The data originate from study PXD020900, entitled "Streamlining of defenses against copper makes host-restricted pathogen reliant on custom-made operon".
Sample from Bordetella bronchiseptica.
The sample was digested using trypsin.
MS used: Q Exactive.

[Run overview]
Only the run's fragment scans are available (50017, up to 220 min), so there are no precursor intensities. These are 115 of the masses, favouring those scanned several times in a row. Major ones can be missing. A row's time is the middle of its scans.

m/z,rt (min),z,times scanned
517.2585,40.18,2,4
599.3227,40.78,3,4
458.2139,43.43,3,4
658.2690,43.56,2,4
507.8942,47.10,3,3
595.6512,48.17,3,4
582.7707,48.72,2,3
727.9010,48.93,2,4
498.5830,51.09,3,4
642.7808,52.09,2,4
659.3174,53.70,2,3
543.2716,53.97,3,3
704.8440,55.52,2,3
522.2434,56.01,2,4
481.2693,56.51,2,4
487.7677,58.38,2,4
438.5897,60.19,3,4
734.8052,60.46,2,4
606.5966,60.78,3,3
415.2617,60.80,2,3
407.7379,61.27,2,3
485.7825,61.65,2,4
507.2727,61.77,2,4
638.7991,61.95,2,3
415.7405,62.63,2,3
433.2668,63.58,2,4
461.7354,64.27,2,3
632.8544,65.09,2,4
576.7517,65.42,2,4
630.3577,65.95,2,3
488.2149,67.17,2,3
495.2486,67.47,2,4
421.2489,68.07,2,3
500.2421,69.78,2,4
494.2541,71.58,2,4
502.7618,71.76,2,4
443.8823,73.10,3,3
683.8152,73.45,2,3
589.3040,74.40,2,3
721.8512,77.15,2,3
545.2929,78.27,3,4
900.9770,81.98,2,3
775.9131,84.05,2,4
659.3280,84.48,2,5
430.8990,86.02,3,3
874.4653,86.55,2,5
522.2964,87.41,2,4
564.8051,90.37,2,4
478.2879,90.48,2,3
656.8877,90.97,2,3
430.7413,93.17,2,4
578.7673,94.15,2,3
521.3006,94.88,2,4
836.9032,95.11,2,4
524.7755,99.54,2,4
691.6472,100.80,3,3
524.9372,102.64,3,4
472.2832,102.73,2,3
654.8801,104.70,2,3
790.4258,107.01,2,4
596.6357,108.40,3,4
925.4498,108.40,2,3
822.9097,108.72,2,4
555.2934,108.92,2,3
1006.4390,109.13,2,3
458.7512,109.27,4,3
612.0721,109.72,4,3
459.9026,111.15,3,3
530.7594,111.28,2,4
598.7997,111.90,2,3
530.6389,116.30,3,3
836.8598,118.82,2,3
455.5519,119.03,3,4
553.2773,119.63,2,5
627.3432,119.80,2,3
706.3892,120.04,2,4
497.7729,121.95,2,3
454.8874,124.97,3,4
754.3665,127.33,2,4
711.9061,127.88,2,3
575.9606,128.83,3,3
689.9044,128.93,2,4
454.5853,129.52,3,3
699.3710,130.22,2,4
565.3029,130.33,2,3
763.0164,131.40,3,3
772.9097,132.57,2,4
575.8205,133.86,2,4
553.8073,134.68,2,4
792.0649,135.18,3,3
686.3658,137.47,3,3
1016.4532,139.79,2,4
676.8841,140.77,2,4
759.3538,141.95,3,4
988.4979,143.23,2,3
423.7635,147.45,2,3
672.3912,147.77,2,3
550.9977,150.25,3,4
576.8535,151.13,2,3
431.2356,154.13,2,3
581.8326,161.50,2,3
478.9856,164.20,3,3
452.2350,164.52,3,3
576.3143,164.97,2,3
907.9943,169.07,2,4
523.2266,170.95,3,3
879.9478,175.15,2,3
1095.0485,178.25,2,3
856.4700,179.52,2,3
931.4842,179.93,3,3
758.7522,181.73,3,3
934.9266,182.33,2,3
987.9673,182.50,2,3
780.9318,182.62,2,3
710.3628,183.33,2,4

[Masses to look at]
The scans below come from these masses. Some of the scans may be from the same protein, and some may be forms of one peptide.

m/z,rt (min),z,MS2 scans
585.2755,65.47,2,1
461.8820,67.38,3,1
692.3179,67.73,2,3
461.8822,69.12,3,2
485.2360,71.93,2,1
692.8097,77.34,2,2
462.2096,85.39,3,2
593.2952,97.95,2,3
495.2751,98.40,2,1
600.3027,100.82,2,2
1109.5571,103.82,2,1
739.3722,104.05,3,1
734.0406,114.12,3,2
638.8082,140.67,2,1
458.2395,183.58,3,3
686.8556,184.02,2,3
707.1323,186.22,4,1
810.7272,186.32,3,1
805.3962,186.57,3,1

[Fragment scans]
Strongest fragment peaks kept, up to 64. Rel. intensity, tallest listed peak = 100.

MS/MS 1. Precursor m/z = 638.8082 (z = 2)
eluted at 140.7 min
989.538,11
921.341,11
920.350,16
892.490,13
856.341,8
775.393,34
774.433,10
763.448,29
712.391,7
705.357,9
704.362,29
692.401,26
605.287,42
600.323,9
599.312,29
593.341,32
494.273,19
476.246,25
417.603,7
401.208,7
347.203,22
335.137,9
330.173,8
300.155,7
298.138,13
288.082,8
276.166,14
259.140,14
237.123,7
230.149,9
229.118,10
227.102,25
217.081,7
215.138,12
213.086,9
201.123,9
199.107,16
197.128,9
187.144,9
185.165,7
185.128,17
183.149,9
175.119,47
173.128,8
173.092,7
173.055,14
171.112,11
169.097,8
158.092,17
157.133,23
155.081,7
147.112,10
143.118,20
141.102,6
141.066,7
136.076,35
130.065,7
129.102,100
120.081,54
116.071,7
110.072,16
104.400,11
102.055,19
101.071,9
Best hit: GDDPEAVVFATR (99%)
From: 2-oxoglutarate dehydrogenase E1 component (odhA, A0A0H3LU49)
Assigned peaks:
y1 +R: 175.119
y2 +T: 276.166
y3 +A: 347.203
y4 +F: 494.273
y5 +V: 593.341
y6 +V: 692.401
y7 +A: 763.448
y8 +E: 892.490
y9 +P: 989.538
b2 +GD: 173.055
b3 +D: 288.082
y1-NH3: 158.092
y2-NH3: 259.140
y3-NH3: 330.173
int(PEA): 298.138
int(EAV): 300.155
imm E: 102.055
imm F: 120.081

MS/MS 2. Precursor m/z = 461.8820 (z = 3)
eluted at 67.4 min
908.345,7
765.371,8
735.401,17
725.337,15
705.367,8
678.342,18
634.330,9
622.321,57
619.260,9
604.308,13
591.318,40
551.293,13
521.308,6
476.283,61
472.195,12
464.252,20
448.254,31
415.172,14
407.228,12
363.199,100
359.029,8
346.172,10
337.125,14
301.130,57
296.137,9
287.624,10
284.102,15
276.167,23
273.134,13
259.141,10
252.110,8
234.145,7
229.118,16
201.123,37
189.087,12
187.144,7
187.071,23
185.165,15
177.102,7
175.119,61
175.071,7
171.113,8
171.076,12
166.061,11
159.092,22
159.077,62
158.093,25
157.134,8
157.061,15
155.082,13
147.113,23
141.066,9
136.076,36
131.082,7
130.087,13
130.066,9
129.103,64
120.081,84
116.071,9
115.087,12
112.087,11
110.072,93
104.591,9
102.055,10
Best hit: YHNGFSSDLSTR (99%)
From: 2-oxoglutarate dehydrogenase E1 component (odhA, A0A0H3LU49)
Assigned peaks:
y1 +R: 175.119
y2 +T: 276.167
y3 +S: 363.199
y4 +L: 476.283
y6 +SD: 678.342
y7 +S: 765.371
b2 +YH: 301.130
b3 +N: 415.172
b4 +G: 472.195
b5 +F: 619.260
y1-NH3: 158.093
y2-NH3: 259.141
y3-NH3: 346.172
a2: 273.134
int(SS-H2O): 157.061
int(ST-H2O): 171.076
int(SS): 175.071
int(ST): 189.087
int(LS): 201.123
int(DL): 229.118
int(HN): 252.110
imm H: 110.072
imm R-NH3: 112.087
imm F: 120.081
imm Y: 136.076

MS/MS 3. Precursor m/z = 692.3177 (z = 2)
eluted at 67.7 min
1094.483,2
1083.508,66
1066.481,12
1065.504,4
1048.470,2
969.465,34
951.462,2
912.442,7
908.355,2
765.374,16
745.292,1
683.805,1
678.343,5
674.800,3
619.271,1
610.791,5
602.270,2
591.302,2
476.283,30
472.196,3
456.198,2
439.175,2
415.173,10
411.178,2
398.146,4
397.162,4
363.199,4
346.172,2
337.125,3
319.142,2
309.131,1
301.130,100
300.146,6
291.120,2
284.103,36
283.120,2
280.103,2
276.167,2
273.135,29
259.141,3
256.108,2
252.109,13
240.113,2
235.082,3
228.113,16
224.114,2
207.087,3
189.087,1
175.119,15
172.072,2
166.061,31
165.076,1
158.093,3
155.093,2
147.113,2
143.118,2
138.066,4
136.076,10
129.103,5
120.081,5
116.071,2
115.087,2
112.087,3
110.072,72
The same neutral mass as scan 2, in a different charge state and at about the same time. Shared peaks include that scan's b3, b4, y1, y2, y3, y4, y6 and y7.
Best hit: YHNGFSSDLSTR (99%)
From: 2-oxoglutarate dehydrogenase E1 component (odhA, A0A0H3LU49)
Assigned peaks:
y1 +R: 175.119
y2 +T: 276.167
y3 +S: 363.199
y4 +L: 476.283
y6 +SD: 678.343
y7 +S: 765.374
y8 +F: 912.442
y9 +G: 969.465
y10 +N: 1083.508
y11^2+ +H: 610.791
b2 +YH: 301.130
b3 +N: 415.173
b4 +G: 472.196
b8: 908.355
y1-NH3: 158.093
y2-NH3: 259.141
y3-NH3: 346.172
y9-H2O: 951.462
y10-H2O: 1065.504
y10-NH3: 1066.481
y11-NH3^2+: 602.270
b2-H2O: 283.120
b3-NH3: 398.146
a2: 273.135
precursor-NH3^2+: 683.805
int(NG): 172.072
int(ST): 189.087
int(HN-CO): 224.114
int(HN): 252.109
int(HNG): 309.131
int(NGF): 319.142
int(HNGF): 456.198
imm H: 110.072
imm R-NH3: 112.087
imm F: 120.081
imm Y: 136.076

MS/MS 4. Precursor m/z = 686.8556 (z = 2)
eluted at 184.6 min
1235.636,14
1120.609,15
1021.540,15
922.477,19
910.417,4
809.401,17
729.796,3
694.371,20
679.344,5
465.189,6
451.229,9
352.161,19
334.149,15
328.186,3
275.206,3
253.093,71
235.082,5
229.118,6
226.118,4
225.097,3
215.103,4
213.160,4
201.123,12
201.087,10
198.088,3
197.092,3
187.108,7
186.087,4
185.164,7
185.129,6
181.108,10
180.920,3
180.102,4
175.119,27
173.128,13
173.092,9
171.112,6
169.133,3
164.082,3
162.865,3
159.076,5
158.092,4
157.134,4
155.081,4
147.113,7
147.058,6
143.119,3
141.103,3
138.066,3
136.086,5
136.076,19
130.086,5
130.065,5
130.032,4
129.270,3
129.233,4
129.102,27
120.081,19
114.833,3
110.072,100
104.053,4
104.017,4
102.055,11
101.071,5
Best hit: HDVVIDIVC[Carbamidomethyl]FR (50%); else HDVVLDIVC[Carbamidomethyl]FR (50%)
The I/L forms fit the peaks equally well.
From: 2-oxoglutarate dehydrogenase E1 component (odhA, A0A0H3LU49)
Assigned peaks under the best match:
y1 +R: 175.119
y5: 694.371
y6 +D: 809.401
y7 +I: 922.477
y8 +V: 1021.540
y9 +V: 1120.609
y10 +D: 1235.636
b2 +HD: 253.093
b3 +V: 352.161
b4 +V: 451.229
b6 +ID: 679.344
y1-NH3: 158.092
y3-NH3: 465.189
b2-H2O: 235.082
b3-H2O: 334.149
a2: 225.097
int(VI-CO): 185.164
int(DV-CO): 187.108
int(ID-CO): 201.123
int(VI): 213.160
int(DV): 215.103
int(ID): 229.118
int(VID): 328.186
imm H: 110.072
imm F: 120.081

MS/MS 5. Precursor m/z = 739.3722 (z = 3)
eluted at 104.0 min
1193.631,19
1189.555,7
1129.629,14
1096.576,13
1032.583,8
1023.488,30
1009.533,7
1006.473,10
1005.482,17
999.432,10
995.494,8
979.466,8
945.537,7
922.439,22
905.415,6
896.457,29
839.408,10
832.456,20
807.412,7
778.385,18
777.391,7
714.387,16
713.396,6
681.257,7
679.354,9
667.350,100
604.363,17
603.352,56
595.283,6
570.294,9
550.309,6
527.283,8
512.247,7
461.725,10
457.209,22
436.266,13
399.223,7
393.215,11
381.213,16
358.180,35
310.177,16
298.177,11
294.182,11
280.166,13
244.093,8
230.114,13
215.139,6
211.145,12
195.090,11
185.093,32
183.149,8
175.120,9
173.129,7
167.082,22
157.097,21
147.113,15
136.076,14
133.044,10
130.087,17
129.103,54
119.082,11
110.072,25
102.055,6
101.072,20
Best hit: KLGHNEQDTPSLTQPLM[Oxidation]YK (99%)
From: 2-oxoglutarate dehydrogenase E1 component (odhA, A0A0H3LU49)
Assigned peaks:
y1 +K: 147.113
y2 +Y: 310.177
y3 +M[Oxidation]: 457.209
y4 +L: 570.294
y5 +P: 667.350
y7 +TQ: 896.457
y8 +L: 1009.533
y9 +S: 1096.576
y10 +P: 1193.631
b4: 436.266
b5 +N: 550.309
b6 +E: 679.354
b7 +Q: 807.412
b8 +D: 922.439
b8^2+: 461.725
b9 +T: 1023.488
b9^2+: 512.247
y1-H2O: 129.103
y1-NH3: 130.087
y3-CH4SO: 393.215
y5-CH4SO: 603.352
y6-NH3: 778.385
y7-CH4SO: 832.456
y8-CH4SO: 945.537
y10-CH4SO: 1129.629
b8-NH3: 905.415
b9-H2O: 1005.482
b11-H2O: 1189.555
b11-H2O^2+: 595.283
a9: 995.494
int(PS-CO): 157.097
int(PS-H2O): 167.082
int(PL-CO): 183.149
int(PS): 185.093
int(GH): 195.090
int(PL): 211.145
int(LT): 215.139
int(TQ): 230.114
int(NE): 244.093
int(PSL-H2O): 280.166
int(PSL): 298.177
int(PLM[Oxidation]): 358.180
int(TPSL): 399.223
int(PSLTQ): 527.283
imm Q: 101.072
imm E: 102.055
imm H: 110.072
imm Y: 136.076

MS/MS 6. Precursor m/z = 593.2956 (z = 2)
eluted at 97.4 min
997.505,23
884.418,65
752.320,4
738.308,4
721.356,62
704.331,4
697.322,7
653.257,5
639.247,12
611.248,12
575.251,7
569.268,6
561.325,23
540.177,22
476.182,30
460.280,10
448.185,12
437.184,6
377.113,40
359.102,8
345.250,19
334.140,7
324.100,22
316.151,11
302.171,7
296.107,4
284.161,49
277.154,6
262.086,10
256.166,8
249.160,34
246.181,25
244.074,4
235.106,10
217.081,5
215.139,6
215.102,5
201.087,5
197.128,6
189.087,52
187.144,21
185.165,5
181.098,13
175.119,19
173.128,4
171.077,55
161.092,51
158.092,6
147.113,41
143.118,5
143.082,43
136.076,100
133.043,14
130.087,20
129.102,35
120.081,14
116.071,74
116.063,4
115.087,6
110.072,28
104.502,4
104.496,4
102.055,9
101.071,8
Best hit: STLYC[Carbamidomethyl]TDVVK (99%)
From: 2-oxoglutarate dehydrogenase E1 component (odhA, A0A0H3LU49)
Assigned peaks:
y1 +K: 147.113
y2 +V: 246.181
y3 +V: 345.250
y4 +D: 460.280
y5 +T: 561.325
y6 +C[Carbamidomethyl]: 721.356
y7 +Y: 884.418
y8 +L: 997.505
b2 +ST: 189.087
b3 +L: 302.171
y1-H2O: 129.102
y1-NH3: 130.087
y6-NH3: 704.331
b2-H2O: 171.077
b3-H2O: 284.161
a2: 161.092
int(TL-CO): 187.144
int(TL-H2O): 197.128
int(DV): 215.102
int(TL): 215.139
int(TD): 217.081
int(C[Carbamidomethyl]T-H2O): 244.074
int(LY-CO): 249.160
int(C[Carbamidomethyl]T): 262.086
int(LY): 277.154
int(YC[Carbamidomethyl]-CO): 296.107
int(TDV): 316.151
int(YC[Carbamidomethyl]): 324.100
int(C[Carbamidomethyl]TD-H2O): 359.102
int(C[Carbamidomethyl]TD): 377.113
int(LYC[Carbamidomethyl]): 437.184
int(C[Carbamidomethyl]TDV): 476.182
int(YC[Carbamidomethyl]TD): 540.177
imm C(cam): 133.043
imm Y: 136.076

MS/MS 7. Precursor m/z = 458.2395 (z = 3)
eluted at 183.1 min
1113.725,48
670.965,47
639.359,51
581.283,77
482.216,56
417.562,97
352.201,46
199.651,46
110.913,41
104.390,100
Best hit: HDVVIDIVC[Carbamidomethyl]FR (30%); else HDVVLDIVC[Carbamidomethyl]FR (30%)
The I/L forms fit the peaks equally well.
From: 2-oxoglutarate dehydrogenase E1 component (odhA, A0A0H3LU49), if the peptide is right
Assigned peaks under the best match:
y3 +C[Carbamidomethyl]FR: 482.216
y4 +V: 581.283

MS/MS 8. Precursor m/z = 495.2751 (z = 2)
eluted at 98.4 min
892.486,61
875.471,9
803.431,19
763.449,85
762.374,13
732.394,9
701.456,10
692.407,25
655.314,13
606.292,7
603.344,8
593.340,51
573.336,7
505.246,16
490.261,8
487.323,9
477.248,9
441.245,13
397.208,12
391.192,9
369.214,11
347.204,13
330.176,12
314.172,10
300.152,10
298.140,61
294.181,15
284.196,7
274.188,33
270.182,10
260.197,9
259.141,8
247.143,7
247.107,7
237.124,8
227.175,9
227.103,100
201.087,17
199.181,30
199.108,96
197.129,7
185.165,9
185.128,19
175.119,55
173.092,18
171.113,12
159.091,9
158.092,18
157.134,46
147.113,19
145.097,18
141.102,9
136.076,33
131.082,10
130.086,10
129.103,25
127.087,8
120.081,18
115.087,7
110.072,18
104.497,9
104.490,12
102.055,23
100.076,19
Against scan 1, this peptide measures about 287.07 Da lighter. The peaks in common include that scan's y1, y3, y5, y6, y7 and y8.
Best hit: PEAVVFATR (99%)
From: 2-oxoglutarate dehydrogenase E1 component (odhA, A0A0H3LU49)
Assigned peaks:
y1 +R: 175.119
y3 +AT: 347.204
y5 +VF: 593.340
y6 +V: 692.407
y7 +A: 763.449
y8 +E: 892.486
b2 +PE: 227.103
b3 +A: 298.140
b4 +V: 397.208
y1-NH3: 158.092
y2-NH3: 259.141
y3-NH3: 330.176
y4-NH3: 477.248
a2: 199.108
a4: 369.214
int(AT-CO): 145.097
int(AV): 171.113
int(AT): 173.092
int(EA): 201.087
int(VF): 247.143
int(AVV): 270.182
imm E: 102.055
imm F: 120.081

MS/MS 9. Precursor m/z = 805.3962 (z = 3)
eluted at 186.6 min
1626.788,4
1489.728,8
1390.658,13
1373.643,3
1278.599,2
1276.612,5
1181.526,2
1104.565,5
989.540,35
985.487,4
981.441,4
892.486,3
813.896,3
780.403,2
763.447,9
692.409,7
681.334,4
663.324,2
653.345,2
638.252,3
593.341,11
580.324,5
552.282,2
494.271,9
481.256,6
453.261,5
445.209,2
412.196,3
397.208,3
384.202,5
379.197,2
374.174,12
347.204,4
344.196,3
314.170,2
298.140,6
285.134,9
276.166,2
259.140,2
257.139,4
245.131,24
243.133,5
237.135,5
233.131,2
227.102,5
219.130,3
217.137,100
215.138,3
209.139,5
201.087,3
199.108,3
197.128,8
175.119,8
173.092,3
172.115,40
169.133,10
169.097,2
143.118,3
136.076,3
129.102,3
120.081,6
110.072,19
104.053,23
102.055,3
Against scan 1, this peptide measures about 1137.56 Da heavier. Recurring here: that scan's y2, y3, y4, y5, y6, y7, y8 and y9.
Best hit: MIEAPVFHVNGDDPEAVVFATR (99%)
From: 2-oxoglutarate dehydrogenase E1 component (odhA, A0A0H3LU49)
Assigned peaks:
y1 +R: 175.119
y2 +T: 276.166
y3 +A: 347.204
y4 +F: 494.271
y5 +V: 593.341
y6 +V: 692.409
y7 +A: 763.447
y8 +E: 892.486
y9 +P: 989.540
y10 +D: 1104.565
y12 +GD: 1276.612
y13 +N: 1390.658
y14 +V: 1489.728
y15 +H: 1626.788
y15^2+: 813.896
y18^2+ +PVF: 985.487
b2 +MI: 245.131
b3 +E: 374.174
b4 +A: 445.209
y2-NH3: 259.140
y13-NH3: 1373.643
a2: 217.137
int(AP): 169.097
int(PV-CO): 169.133
int(AT): 173.092
int(PV): 197.128
int(PE-CO): 199.108
int(EA): 201.087
int(HV-CO): 209.139
int(IE-CO): 215.138
int(PE): 227.102
int(HV): 237.135
int(IE): 243.133
int(FH-CO): 257.139
int(FH): 285.134
int(EAP): 298.140
int(IEA): 314.170
int(PVF): 344.196
int(VFH): 384.202
int(EAPV): 397.208
int(PVFH): 481.256
int(PVFHV): 580.324
imm E: 102.055
imm M: 104.053
imm H: 110.072
imm F: 120.081

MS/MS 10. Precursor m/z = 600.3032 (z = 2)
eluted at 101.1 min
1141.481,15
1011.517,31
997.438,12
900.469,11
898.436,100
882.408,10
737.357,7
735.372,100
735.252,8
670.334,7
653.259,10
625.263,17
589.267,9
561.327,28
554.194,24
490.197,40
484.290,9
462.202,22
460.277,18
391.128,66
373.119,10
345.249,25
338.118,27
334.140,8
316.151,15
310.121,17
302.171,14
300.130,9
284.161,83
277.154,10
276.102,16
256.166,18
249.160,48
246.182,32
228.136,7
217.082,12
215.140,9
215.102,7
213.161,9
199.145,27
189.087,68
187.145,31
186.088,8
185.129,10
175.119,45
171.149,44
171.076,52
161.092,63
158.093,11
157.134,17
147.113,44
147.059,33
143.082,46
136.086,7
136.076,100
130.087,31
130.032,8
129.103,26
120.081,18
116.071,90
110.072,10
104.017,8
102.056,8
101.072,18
Relative to scan 6, this peptide measures about 14.02 Da heavier. The peaks in common include that scan's b2, b3, y1, y2, y3, y4 and y5. Shifted by that mass: scan 6's y6 to 735.372, y7 to 898.436, y8 to 1011.517.
Best hit: STLYC[Propionamide]TDVVK (90%)
From: 2-oxoglutarate dehydrogenase E1 component (odhA, A0A0H3LU49)
Assigned peaks:
y1 +K: 147.113
y2 +V: 246.182
y3 +V: 345.249
y4 +D: 460.277
y5 +T: 561.327
y6 +C[Propionamide]: 735.372
y7 +Y: 898.436
y8 +L: 1011.517
b2 +ST: 189.087
b3 +L: 302.171
y1-H2O: 129.103
y1-NH3: 130.087
b2-H2O: 171.076
b3-H2O: 284.161
a2: 161.092
int(VV-CO): 171.149
int(TL-CO): 187.145
int(VV): 199.145
int(DV): 215.102
int(TL): 215.140
int(TD): 217.082
int(LY-CO): 249.160
int(C[Propionamide]T): 276.102
int(LY): 277.154
int(YC[Propionamide]-CO): 310.121
int(TDV): 316.151
int(YC[Propionamide]): 338.118
int(C[Propionamide]TD-H2O): 373.119
int(C[Propionamide]TD): 391.128
int(C[Propionamide]TDV): 490.197
int(YC[Propionamide]TD): 554.194
imm Y: 136.076

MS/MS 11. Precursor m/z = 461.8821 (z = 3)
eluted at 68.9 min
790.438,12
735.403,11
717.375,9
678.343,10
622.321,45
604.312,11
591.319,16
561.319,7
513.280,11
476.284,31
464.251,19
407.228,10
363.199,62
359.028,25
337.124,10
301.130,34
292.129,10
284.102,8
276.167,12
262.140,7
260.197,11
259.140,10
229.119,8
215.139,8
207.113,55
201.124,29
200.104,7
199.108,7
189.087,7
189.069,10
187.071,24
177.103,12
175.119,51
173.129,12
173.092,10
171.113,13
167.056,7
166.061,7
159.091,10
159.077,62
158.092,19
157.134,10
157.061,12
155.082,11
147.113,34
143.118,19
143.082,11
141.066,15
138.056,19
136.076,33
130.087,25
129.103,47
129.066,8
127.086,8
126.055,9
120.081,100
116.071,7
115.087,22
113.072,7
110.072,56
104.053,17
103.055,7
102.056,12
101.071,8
Same precursor as scan 2. The peaks in common include scan 2's b2, y1, y2, y3, y4 and y6.
Best hit: YHNGFSSDLSTR (99%)
From: 2-oxoglutarate dehydrogenase E1 component (odhA, A0A0H3LU49)
Assigned peaks:
y1 +R: 175.119
y2 +T: 276.167
y3 +S: 363.199
y4 +L: 476.284
y6 +SD: 678.343
b2 +YH: 301.130
y1-NH3: 158.092
y2-NH3: 259.140
int(GFS): 292.129
imm H: 110.072
imm F: 120.081
imm Y: 136.076
Likely also present: DAIGTGPYK [z=2] - y1 147.113, b2 187.071, y3 407.228, y4 464.251, y6 622.321, y7 735.403

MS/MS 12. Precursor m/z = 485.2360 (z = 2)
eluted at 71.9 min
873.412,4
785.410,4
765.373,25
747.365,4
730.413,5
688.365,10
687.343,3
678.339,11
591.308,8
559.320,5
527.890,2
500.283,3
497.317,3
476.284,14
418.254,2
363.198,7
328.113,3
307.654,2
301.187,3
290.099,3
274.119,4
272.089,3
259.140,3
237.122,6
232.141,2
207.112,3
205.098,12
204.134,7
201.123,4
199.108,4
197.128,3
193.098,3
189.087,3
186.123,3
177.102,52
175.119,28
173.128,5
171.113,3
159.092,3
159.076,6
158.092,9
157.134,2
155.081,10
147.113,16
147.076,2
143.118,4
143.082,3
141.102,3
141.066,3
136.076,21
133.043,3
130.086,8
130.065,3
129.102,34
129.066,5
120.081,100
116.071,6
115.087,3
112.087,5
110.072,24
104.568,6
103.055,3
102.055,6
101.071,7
Relative to scan 3, the neutral mass is about 414.16 Da lighter. Recurring here: scan 3's y1, y3, y4, y6 and y7.
Best hit: GFSSDLSTR (99%)
From: 2-oxoglutarate dehydrogenase E1 component (odhA, A0A0H3LU49)
Assigned peaks:
y1 +R: 175.119
y3 +ST: 363.198
y4 +L: 476.284
y5 +D: 591.308
y6 +S: 678.339
y7 +S: 765.373
b2 +GF: 205.098
y1-NH3: 158.092
y2-NH3: 259.140
y7-H2O: 747.365
b3-H2O: 274.119
a2: 177.102
int(LS-CO): 173.128
int(ST): 189.087
int(LS): 201.123
int(SSD-H2O): 272.089
int(SSD): 290.099
imm R-NH3: 112.087
imm F: 120.081

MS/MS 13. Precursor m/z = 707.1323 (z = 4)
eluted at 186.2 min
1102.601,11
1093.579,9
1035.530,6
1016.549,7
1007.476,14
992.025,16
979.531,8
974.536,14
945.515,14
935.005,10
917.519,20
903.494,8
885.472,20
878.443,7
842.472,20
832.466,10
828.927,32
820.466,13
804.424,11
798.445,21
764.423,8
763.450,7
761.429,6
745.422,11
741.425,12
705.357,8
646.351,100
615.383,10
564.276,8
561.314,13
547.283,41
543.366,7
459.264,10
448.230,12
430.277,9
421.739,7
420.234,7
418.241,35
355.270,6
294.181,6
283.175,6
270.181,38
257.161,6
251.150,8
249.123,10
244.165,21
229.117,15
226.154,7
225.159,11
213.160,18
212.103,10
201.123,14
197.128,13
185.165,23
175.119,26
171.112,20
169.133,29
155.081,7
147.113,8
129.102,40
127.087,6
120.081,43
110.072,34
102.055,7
Best hit: GGPVHLSLAFNPSHLEIVNPVVEGSVR as its M+1 isotope (98%)
From: 2-oxoglutarate dehydrogenase E1 component (odhA, A0A0H3LU49)
Assigned peaks:
y1 +R: 175.119
y4 +GSV: 418.241
y5 +E: 547.283
y6 +V: 646.351
y7 +V: 745.422
y8 +P: 842.472
y8^2+: 421.739
b3 +GGP: 212.103
b5 +VH: 448.230
b6 +L: 561.314
b8 +SL: 761.429
b9 +A: 832.466
b10 +F: 979.531
b11 +N: 1093.579
b16^2+: 828.927
b17^2+ +I: 885.472
b18^2+ +V: 935.005
b19^2+ +N: 992.025
y2-NH3: 257.161
a5: 420.234
int(GP-CO): 127.087
int(GP): 155.081
int(PV-CO): 169.133
int(IV-CO): 185.165
int(PV): 197.128
int(LS): 201.123
int(IV): 213.160
int(VE): 229.117
int(HL): 251.150
int(PSHLE): 564.276
imm E: 102.055
imm H: 110.072
imm F: 120.081

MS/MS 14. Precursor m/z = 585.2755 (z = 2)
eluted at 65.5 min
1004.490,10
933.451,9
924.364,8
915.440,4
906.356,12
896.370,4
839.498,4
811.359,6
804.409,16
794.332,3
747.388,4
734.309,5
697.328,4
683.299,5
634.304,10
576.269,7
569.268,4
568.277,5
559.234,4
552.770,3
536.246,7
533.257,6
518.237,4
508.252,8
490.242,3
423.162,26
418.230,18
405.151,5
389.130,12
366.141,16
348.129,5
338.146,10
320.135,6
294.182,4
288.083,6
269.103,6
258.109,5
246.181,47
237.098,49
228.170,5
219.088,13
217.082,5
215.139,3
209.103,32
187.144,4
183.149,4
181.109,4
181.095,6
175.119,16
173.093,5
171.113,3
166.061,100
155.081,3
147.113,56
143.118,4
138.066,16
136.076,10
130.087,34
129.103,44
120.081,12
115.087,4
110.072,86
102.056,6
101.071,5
Best hit: [Formyl]-HAEGLTDGDVK (90%)
From: 2-oxoglutarate dehydrogenase E1 component (odhA, A0A0H3LU49)
Assigned peaks:
y1 +K: 147.113
y2 +V: 246.181
y4 +GD: 418.230
y5 +D: 533.257
y6 +T: 634.304
y7 +L: 747.388
y8 +G: 804.409
y9 +E: 933.451
y10 +A: 1004.490
b1 +[Formyl]-H: 166.061
b2 +A: 237.098
b3 +E: 366.141
b4 +G: 423.162
b5 +L: 536.246
b9: 924.364
y1-H2O: 129.103
y1-NH3: 130.087
y2-H2O: 228.170
y9-H2O: 915.440
b2-H2O: 219.088
b3-H2O: 348.129
b4-H2O: 405.151
b5-H2O: 518.237
b7-H2O: 734.309
b9-H2O: 906.356
a1: 138.066
a2: 209.103
a3: 338.146
a5: 508.252
a9: 896.370
precursor-H2O^2+: 576.269
int(GL-CO): 143.118
int(GL): 171.113
int(LT-CO): 187.144
int(LT): 215.139
int(TD): 217.082
int(AEG): 258.109
int(DGD): 288.083
int(TDGD): 389.130
imm E: 102.056
imm H: 110.072

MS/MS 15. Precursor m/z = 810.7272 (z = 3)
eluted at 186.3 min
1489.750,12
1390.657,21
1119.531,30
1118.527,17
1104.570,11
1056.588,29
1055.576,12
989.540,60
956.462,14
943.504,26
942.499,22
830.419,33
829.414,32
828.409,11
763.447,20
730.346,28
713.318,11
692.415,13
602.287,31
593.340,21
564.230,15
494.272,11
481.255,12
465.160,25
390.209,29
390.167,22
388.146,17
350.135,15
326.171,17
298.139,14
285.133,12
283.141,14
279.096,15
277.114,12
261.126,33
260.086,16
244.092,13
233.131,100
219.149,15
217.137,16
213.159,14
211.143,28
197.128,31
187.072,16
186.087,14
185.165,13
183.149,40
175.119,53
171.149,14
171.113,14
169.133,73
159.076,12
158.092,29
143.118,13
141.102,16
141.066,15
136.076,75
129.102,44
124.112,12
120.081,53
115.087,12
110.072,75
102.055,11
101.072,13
Compared with scan 9, this peptide measures about 15.99 Da heavier. Recurring here: that scan's y1, y4, y5, y6, y7, y9, y10 and y13. Shifted by that mass: scan 9's b2 to 261.126, b3 to 390.167.
Best hit: M[Oxidation]IEAPVFHVNGDDPEAVVFATR (99%)
From: 2-oxoglutarate dehydrogenase E1 component (odhA, A0A0H3LU49)
Assigned peaks:
y1 +R: 175.119
y4 +FAT: 494.272
y5 +V: 593.340
y6 +V: 692.415
y7 +A: 763.447
y9 +PE: 989.540
y10 +D: 1104.570
y13 +NGD: 1390.657
b2 +M[Oxidation]I: 261.126
b3 +E: 390.167
y1-NH3: 158.092
b2-CH4SO: 197.128
b3-CH4SO: 326.171
b21-H2O^2+: 1119.531
a2: 233.131
int(EAP): 298.139
int(PVFH): 481.255
imm E: 102.055
imm H: 110.072
imm F: 120.081

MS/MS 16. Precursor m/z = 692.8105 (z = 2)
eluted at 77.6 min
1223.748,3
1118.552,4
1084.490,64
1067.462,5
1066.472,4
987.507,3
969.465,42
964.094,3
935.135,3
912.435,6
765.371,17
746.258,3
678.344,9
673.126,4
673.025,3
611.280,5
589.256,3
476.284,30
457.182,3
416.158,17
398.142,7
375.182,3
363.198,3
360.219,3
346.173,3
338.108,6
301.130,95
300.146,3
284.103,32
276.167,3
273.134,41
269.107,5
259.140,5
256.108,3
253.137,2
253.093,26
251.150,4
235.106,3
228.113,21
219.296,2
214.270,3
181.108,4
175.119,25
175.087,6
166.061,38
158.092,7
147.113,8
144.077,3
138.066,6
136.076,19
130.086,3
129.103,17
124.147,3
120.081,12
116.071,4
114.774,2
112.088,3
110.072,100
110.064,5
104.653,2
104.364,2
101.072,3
Relative to scan 11, the neutral mass is about 0.98 Da heavier. Recurring here: scan 11's b2, y1, y2, y3, y4 and y6.
Best hit: YHN[Deamidated]GFSSDLSTR (99%)
From: 2-oxoglutarate dehydrogenase E1 component (odhA, A0A0H3LU49)
Assigned peaks:
y1 +R: 175.119
y2 +T: 276.167
y3 +S: 363.198
y4 +L: 476.284
y6 +SD: 678.344
y7 +S: 765.371
y9 +GF: 969.465
y10 +N[Deamidated]: 1084.490
y11^2+ +H: 611.280
b2 +YH: 301.130
b3 +N[Deamidated]: 416.158
y1-NH3: 158.092
y2-NH3: 259.140
y3-NH3: 346.173
y10-NH3: 1067.462
a2: 273.134
int(FS): 235.106
int(HN[Deamidated]): 253.093
int(HN[Deamidated]GF): 457.182
imm H: 110.072
imm R-NH3: 112.088
imm F: 120.081
imm Y: 136.076

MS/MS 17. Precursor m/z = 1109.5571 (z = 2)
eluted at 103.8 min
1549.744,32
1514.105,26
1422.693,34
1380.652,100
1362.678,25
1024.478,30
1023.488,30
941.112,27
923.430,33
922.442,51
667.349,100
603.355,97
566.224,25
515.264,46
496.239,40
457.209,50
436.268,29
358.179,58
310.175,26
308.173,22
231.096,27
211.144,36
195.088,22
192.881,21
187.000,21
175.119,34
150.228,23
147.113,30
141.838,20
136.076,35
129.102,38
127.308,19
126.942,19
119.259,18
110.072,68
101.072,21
Best hit: KLGHNEQDTPSLTQPLM[Oxidation]YK as its M+2 isotope (90%)
From: 2-oxoglutarate dehydrogenase E1 component (odhA, A0A0H3LU49)
Assigned peaks:
y1 +K: 147.113
y2 +Y: 310.175
y3 +M[Oxidation]: 457.209
y5 +PL: 667.349
b4: 436.268
b8: 922.442
b9 +T: 1023.488
b14: 1549.744
y1-H2O: 129.102
y5-CH4SO: 603.355
int(LGH): 308.173
int(PLM[Oxidation]): 358.179
imm Q: 101.072
imm H: 110.072
imm Y: 136.076

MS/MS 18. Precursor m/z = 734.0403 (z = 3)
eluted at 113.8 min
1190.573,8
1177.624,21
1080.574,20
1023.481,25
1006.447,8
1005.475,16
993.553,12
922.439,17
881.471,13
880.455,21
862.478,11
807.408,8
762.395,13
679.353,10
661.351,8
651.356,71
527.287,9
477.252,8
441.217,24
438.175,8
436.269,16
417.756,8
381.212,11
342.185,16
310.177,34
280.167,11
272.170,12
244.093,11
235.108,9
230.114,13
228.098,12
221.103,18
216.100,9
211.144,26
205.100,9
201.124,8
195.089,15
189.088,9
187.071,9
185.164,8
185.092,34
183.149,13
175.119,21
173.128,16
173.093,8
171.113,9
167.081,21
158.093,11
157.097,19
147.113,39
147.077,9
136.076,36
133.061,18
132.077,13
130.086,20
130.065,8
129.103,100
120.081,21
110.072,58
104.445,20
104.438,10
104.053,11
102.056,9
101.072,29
Compared with scan 5, the neutral mass is about 16.00 Da lighter. Shared peaks include scan 5's b4, b6, b7, b8, b9, y1 and y2. Moved by the same mass: that scan's y3 to 441.217, y5 to 651.356, y7 to 880.455, y8 to 993.553, y9 to 1080.574.
Best hit: KLGHNEQDTPSLTQPLMYK (99%)
From: 2-oxoglutarate dehydrogenase E1 component (odhA, A0A0H3LU49)
Assigned peaks:
y1 +K: 147.113
y2 +Y: 310.177
y3 +M: 441.217
y5 +PL: 651.356
y7 +TQ: 880.455
y8 +L: 993.553
y9 +S: 1080.574
y10 +P: 1177.624
b4: 436.269
b6 +NE: 679.353
b7 +Q: 807.408
b8 +D: 922.439
b9 +T: 1023.481
y1-H2O: 129.103
y1-NH3: 130.086
y2-NH3^2+: 147.077
y6-NH3: 762.395
b6-H2O: 661.351
b9-H2O: 1005.475
b9-NH3: 1006.447
int(PS-CO): 157.097
int(PS-H2O): 167.081
int(LG): 171.113
int(SL-CO): 173.128
int(PL-CO): 183.149
int(PS): 185.092
int(GH): 195.089
int(SL): 201.124
int(PL): 211.144
int(NE-CO): 216.100
int(TQ): 230.114
int(NE): 244.093
int(PLM): 342.185
int(GHNE): 438.175
imm Q: 101.072
imm E: 102.056
imm M: 104.053
imm H: 110.072
imm Y: 136.076

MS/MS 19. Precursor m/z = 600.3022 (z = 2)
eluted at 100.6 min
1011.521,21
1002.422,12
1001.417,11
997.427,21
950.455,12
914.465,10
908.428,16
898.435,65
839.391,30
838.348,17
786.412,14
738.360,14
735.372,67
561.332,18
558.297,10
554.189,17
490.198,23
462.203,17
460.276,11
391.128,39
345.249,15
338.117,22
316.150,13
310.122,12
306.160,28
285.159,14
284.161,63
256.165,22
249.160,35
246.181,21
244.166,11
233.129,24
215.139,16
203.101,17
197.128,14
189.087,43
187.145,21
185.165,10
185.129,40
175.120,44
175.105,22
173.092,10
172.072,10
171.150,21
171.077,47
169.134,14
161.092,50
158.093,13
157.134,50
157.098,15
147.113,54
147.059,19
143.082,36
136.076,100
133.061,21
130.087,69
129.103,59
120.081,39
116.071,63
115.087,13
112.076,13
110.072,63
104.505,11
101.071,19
Same precursor as scan 10. Recurring here: scan 10's b2, y1, y2, y3, y4, y6, y7 and y8.
Best hit: STLYC[Propionamide]TDVVK (75%)
From: 2-oxoglutarate dehydrogenase E1 component (odhA, A0A0H3LU49), if the peptide is right
Assigned peaks:
y1 +K: 147.113
y2 +V: 246.181
y3 +V: 345.249
y4 +D: 460.276
y6 +C[Propionamide]T: 735.372
y7 +Y: 898.435
y8 +L: 1011.521
b2 +ST: 189.087
y1-H2O: 129.103
y1-NH3: 130.087
b2-H2O: 171.077
b3-H2O: 284.161
a2: 161.092
int(TDV): 316.150
int(C[Propionamide]TD): 391.128
int(C[Propionamide]TDV): 490.198
int(YC[Propionamide]TD): 554.189
imm Y: 136.076

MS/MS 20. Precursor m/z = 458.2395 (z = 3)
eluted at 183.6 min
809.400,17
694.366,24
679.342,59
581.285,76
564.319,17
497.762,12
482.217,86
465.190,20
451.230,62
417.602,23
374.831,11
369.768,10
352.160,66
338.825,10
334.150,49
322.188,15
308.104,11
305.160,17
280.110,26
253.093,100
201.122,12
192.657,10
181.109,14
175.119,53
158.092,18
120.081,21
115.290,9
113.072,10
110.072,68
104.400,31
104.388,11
Best hit: HDVVIDIVC[Carbamidomethyl]FR (50%); else HDVVLDIVC[Carbamidomethyl]FR (50%)
The I/L forms fit the peaks equally well.
From: 2-oxoglutarate dehydrogenase E1 component (odhA, A0A0H3LU49)
Assigned peaks under the best match:
y1 +R: 175.119
y2 +F: 322.188
y3 +C[Carbamidomethyl]: 482.217
y4 +V: 581.285
y5 +I: 694.366
y6 +D: 809.400
b2 +HD: 253.093
b3 +V: 352.160
b4 +V: 451.230
b5 +I: 564.319
b6 +D: 679.342
y1-NH3: 158.092
y2-NH3: 305.160
y3-NH3: 465.190
b3-H2O: 334.150
int(C[Carbamidomethyl]F-CO): 280.110
int(C[Carbamidomethyl]F): 308.104
imm H: 110.072
imm F: 120.081

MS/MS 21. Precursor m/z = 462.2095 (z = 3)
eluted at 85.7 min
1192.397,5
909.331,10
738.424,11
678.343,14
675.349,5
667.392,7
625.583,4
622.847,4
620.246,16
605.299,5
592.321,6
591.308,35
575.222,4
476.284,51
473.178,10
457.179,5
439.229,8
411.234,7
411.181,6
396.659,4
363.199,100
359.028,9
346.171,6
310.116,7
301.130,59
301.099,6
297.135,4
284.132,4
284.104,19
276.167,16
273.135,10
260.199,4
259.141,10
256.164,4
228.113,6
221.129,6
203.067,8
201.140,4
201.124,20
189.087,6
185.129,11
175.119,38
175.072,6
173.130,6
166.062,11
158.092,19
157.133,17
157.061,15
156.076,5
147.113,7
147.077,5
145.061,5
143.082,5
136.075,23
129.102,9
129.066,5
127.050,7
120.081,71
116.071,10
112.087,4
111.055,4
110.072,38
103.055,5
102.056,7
Same neutral mass as scan 16, at another charge, but 8 min later. The peaks in common include that scan's b2, y1, y2, y3, y4 and y6.
Best hit: YHN[Deamidated]GFSSDLSTR (95%)
From: 2-oxoglutarate dehydrogenase E1 component (odhA, A0A0H3LU49)
Assigned peaks:
y1 +R: 175.119
y2 +T: 276.167
y3 +S: 363.199
y4 +L: 476.284
y5 +D: 591.308
y6 +S: 678.343
b2 +YH: 301.130
b4 +N[Deamidated]G: 473.178
b5 +F: 620.246
b8 +SSD: 909.331
y1-NH3: 158.092
y2-NH3: 259.141
y3-NH3: 346.171
a2: 273.135
int(SS-CO): 147.077
int(SS-H2O): 157.061
int(LS-CO): 173.130
int(SS): 175.072
int(ST): 189.087
int(LS): 201.124
int(SD): 203.067
int(HN[Deamidated]G): 310.116
imm H: 110.072
imm R-NH3: 112.087
imm F: 120.081
imm Y: 136.075

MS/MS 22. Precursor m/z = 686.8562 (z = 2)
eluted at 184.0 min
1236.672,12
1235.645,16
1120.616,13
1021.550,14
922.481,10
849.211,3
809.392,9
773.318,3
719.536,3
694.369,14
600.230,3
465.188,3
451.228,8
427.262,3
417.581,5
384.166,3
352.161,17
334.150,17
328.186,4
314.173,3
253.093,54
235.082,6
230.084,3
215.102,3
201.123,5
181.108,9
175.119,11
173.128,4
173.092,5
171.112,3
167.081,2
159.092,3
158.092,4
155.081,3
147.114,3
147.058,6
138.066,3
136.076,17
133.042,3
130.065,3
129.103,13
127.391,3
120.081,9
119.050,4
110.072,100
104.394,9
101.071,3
Best hit: HDVVIDIVC[Carbamidomethyl]FR (50%); else HDVVLDIVC[Carbamidomethyl]FR (50%)
The I/L forms fit the peaks equally well.
From: 2-oxoglutarate dehydrogenase E1 component (odhA, A0A0H3LU49)
Assigned peaks under the best match:
y1 +R: 175.119
y5: 694.369
y6 +D: 809.392
y7 +I: 922.481
y8 +V: 1021.550
y9 +V: 1120.616
y10 +D: 1235.645
b2 +HD: 253.093
b3 +V: 352.161
b4 +V: 451.228
y1-NH3: 158.092
y3-NH3: 465.188
b2-H2O: 235.082
b3-H2O: 334.150
int(DV): 215.102
int(DVV): 314.173
int(VID): 328.186
imm H: 110.072
imm F: 120.081
imm C(cam): 133.042

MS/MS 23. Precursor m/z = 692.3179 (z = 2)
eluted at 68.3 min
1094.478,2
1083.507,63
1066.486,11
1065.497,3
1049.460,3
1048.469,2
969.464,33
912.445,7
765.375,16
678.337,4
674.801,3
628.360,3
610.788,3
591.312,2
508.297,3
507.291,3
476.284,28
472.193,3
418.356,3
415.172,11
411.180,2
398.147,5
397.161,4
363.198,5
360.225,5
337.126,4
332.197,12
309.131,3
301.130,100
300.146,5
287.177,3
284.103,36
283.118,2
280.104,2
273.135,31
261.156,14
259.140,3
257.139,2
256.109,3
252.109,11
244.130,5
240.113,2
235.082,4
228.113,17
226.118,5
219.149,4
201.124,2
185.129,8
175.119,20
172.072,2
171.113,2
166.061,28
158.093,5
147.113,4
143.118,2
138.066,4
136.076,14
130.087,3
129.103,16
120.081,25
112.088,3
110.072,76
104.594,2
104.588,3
The same precursor as scan 3. Recurring here: that scan's y3, y4, y6, y7, y8, y9, y10 and y11^2+.
Best hit: YHNGFSSDLSTR (99%)
From: 2-oxoglutarate dehydrogenase E1 component (odhA, A0A0H3LU49)
Assigned peaks:
y1 +R: 175.119
y3 +ST: 363.198
y4 +L: 476.284
y5 +D: 591.312
y6 +S: 678.337
y7 +S: 765.375
y8 +F: 912.445
y9 +G: 969.464
y10 +N: 1083.507
y11^2+ +H: 610.788
b2 +YH: 301.130
b3 +N: 415.172
b4 +G: 472.193
y1-NH3: 158.093
y2-NH3: 259.140
y10-H2O: 1065.497
y10-NH3: 1066.486
b2-H2O: 283.118
b3-NH3: 398.147
a2: 273.135
int(NG): 172.072
int(LS): 201.124
int(HN): 252.109
int(HNG): 309.131
imm H: 110.072
imm R-NH3: 112.088
imm F: 120.081
imm Y: 136.076

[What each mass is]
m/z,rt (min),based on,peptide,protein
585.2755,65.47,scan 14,[Formyl]-HAEGLTDGDVK,odhA
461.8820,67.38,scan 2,YHNGFSSDLSTR,odhA
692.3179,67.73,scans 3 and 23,YHNGFSSDLSTR,odhA
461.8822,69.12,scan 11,YHNGFSSDLSTR,odhA
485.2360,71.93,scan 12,GFSSDLSTR,odhA
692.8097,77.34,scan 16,YHN[Deamidated]GFSSDLSTR,odhA
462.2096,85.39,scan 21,YHN[Deamidated]GFSSDLSTR,odhA
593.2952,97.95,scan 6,STLYC[Carbamidomethyl]TDVVK,odhA
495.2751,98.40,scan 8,PEAVVFATR,odhA
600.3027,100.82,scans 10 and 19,STLYC[Propionamide]TDVVK,odhA
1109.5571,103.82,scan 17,KLGHNEQDTPSLTQPLM[Oxidation]YK as its M+2 isotope,odhA
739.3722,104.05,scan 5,KLGHNEQDTPSLTQPLM[Oxidation]YK,odhA
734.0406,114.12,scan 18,KLGHNEQDTPSLTQPLMYK,odhA
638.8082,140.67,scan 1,GDDPEAVVFATR,odhA
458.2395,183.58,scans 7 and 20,HDVVIDIVC[Carbamidomethyl]FR (I or L uncertain),odhA
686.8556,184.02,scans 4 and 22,HDVVIDIVC[Carbamidomethyl]FR (I or L uncertain),odhA
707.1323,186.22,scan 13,GGPVHLSLAFNPSHLEIVNPVVEGSVR as its M+1 isotope,odhA
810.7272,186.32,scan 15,M[Oxidation]IEAPVFHVNGDDPEAVVFATR,odhA
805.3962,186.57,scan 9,MIEAPVFHVNGDDPEAVVFATR,odhA

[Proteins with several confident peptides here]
- Scans 1, 2, 3, 4, 5, 6, 8, 9, 10, 11, 12, 13, 14, 15, 16, 17, 18, 20, 21, 22 and 23: 10 peptides of 2-oxoglutarate dehydrogenase E1 component (odhA, A0A0H3LU49). These scans cover residues 294-343, 412-443 and 454-483 of its 956 residues. Scans 7 and 19 may belong here too.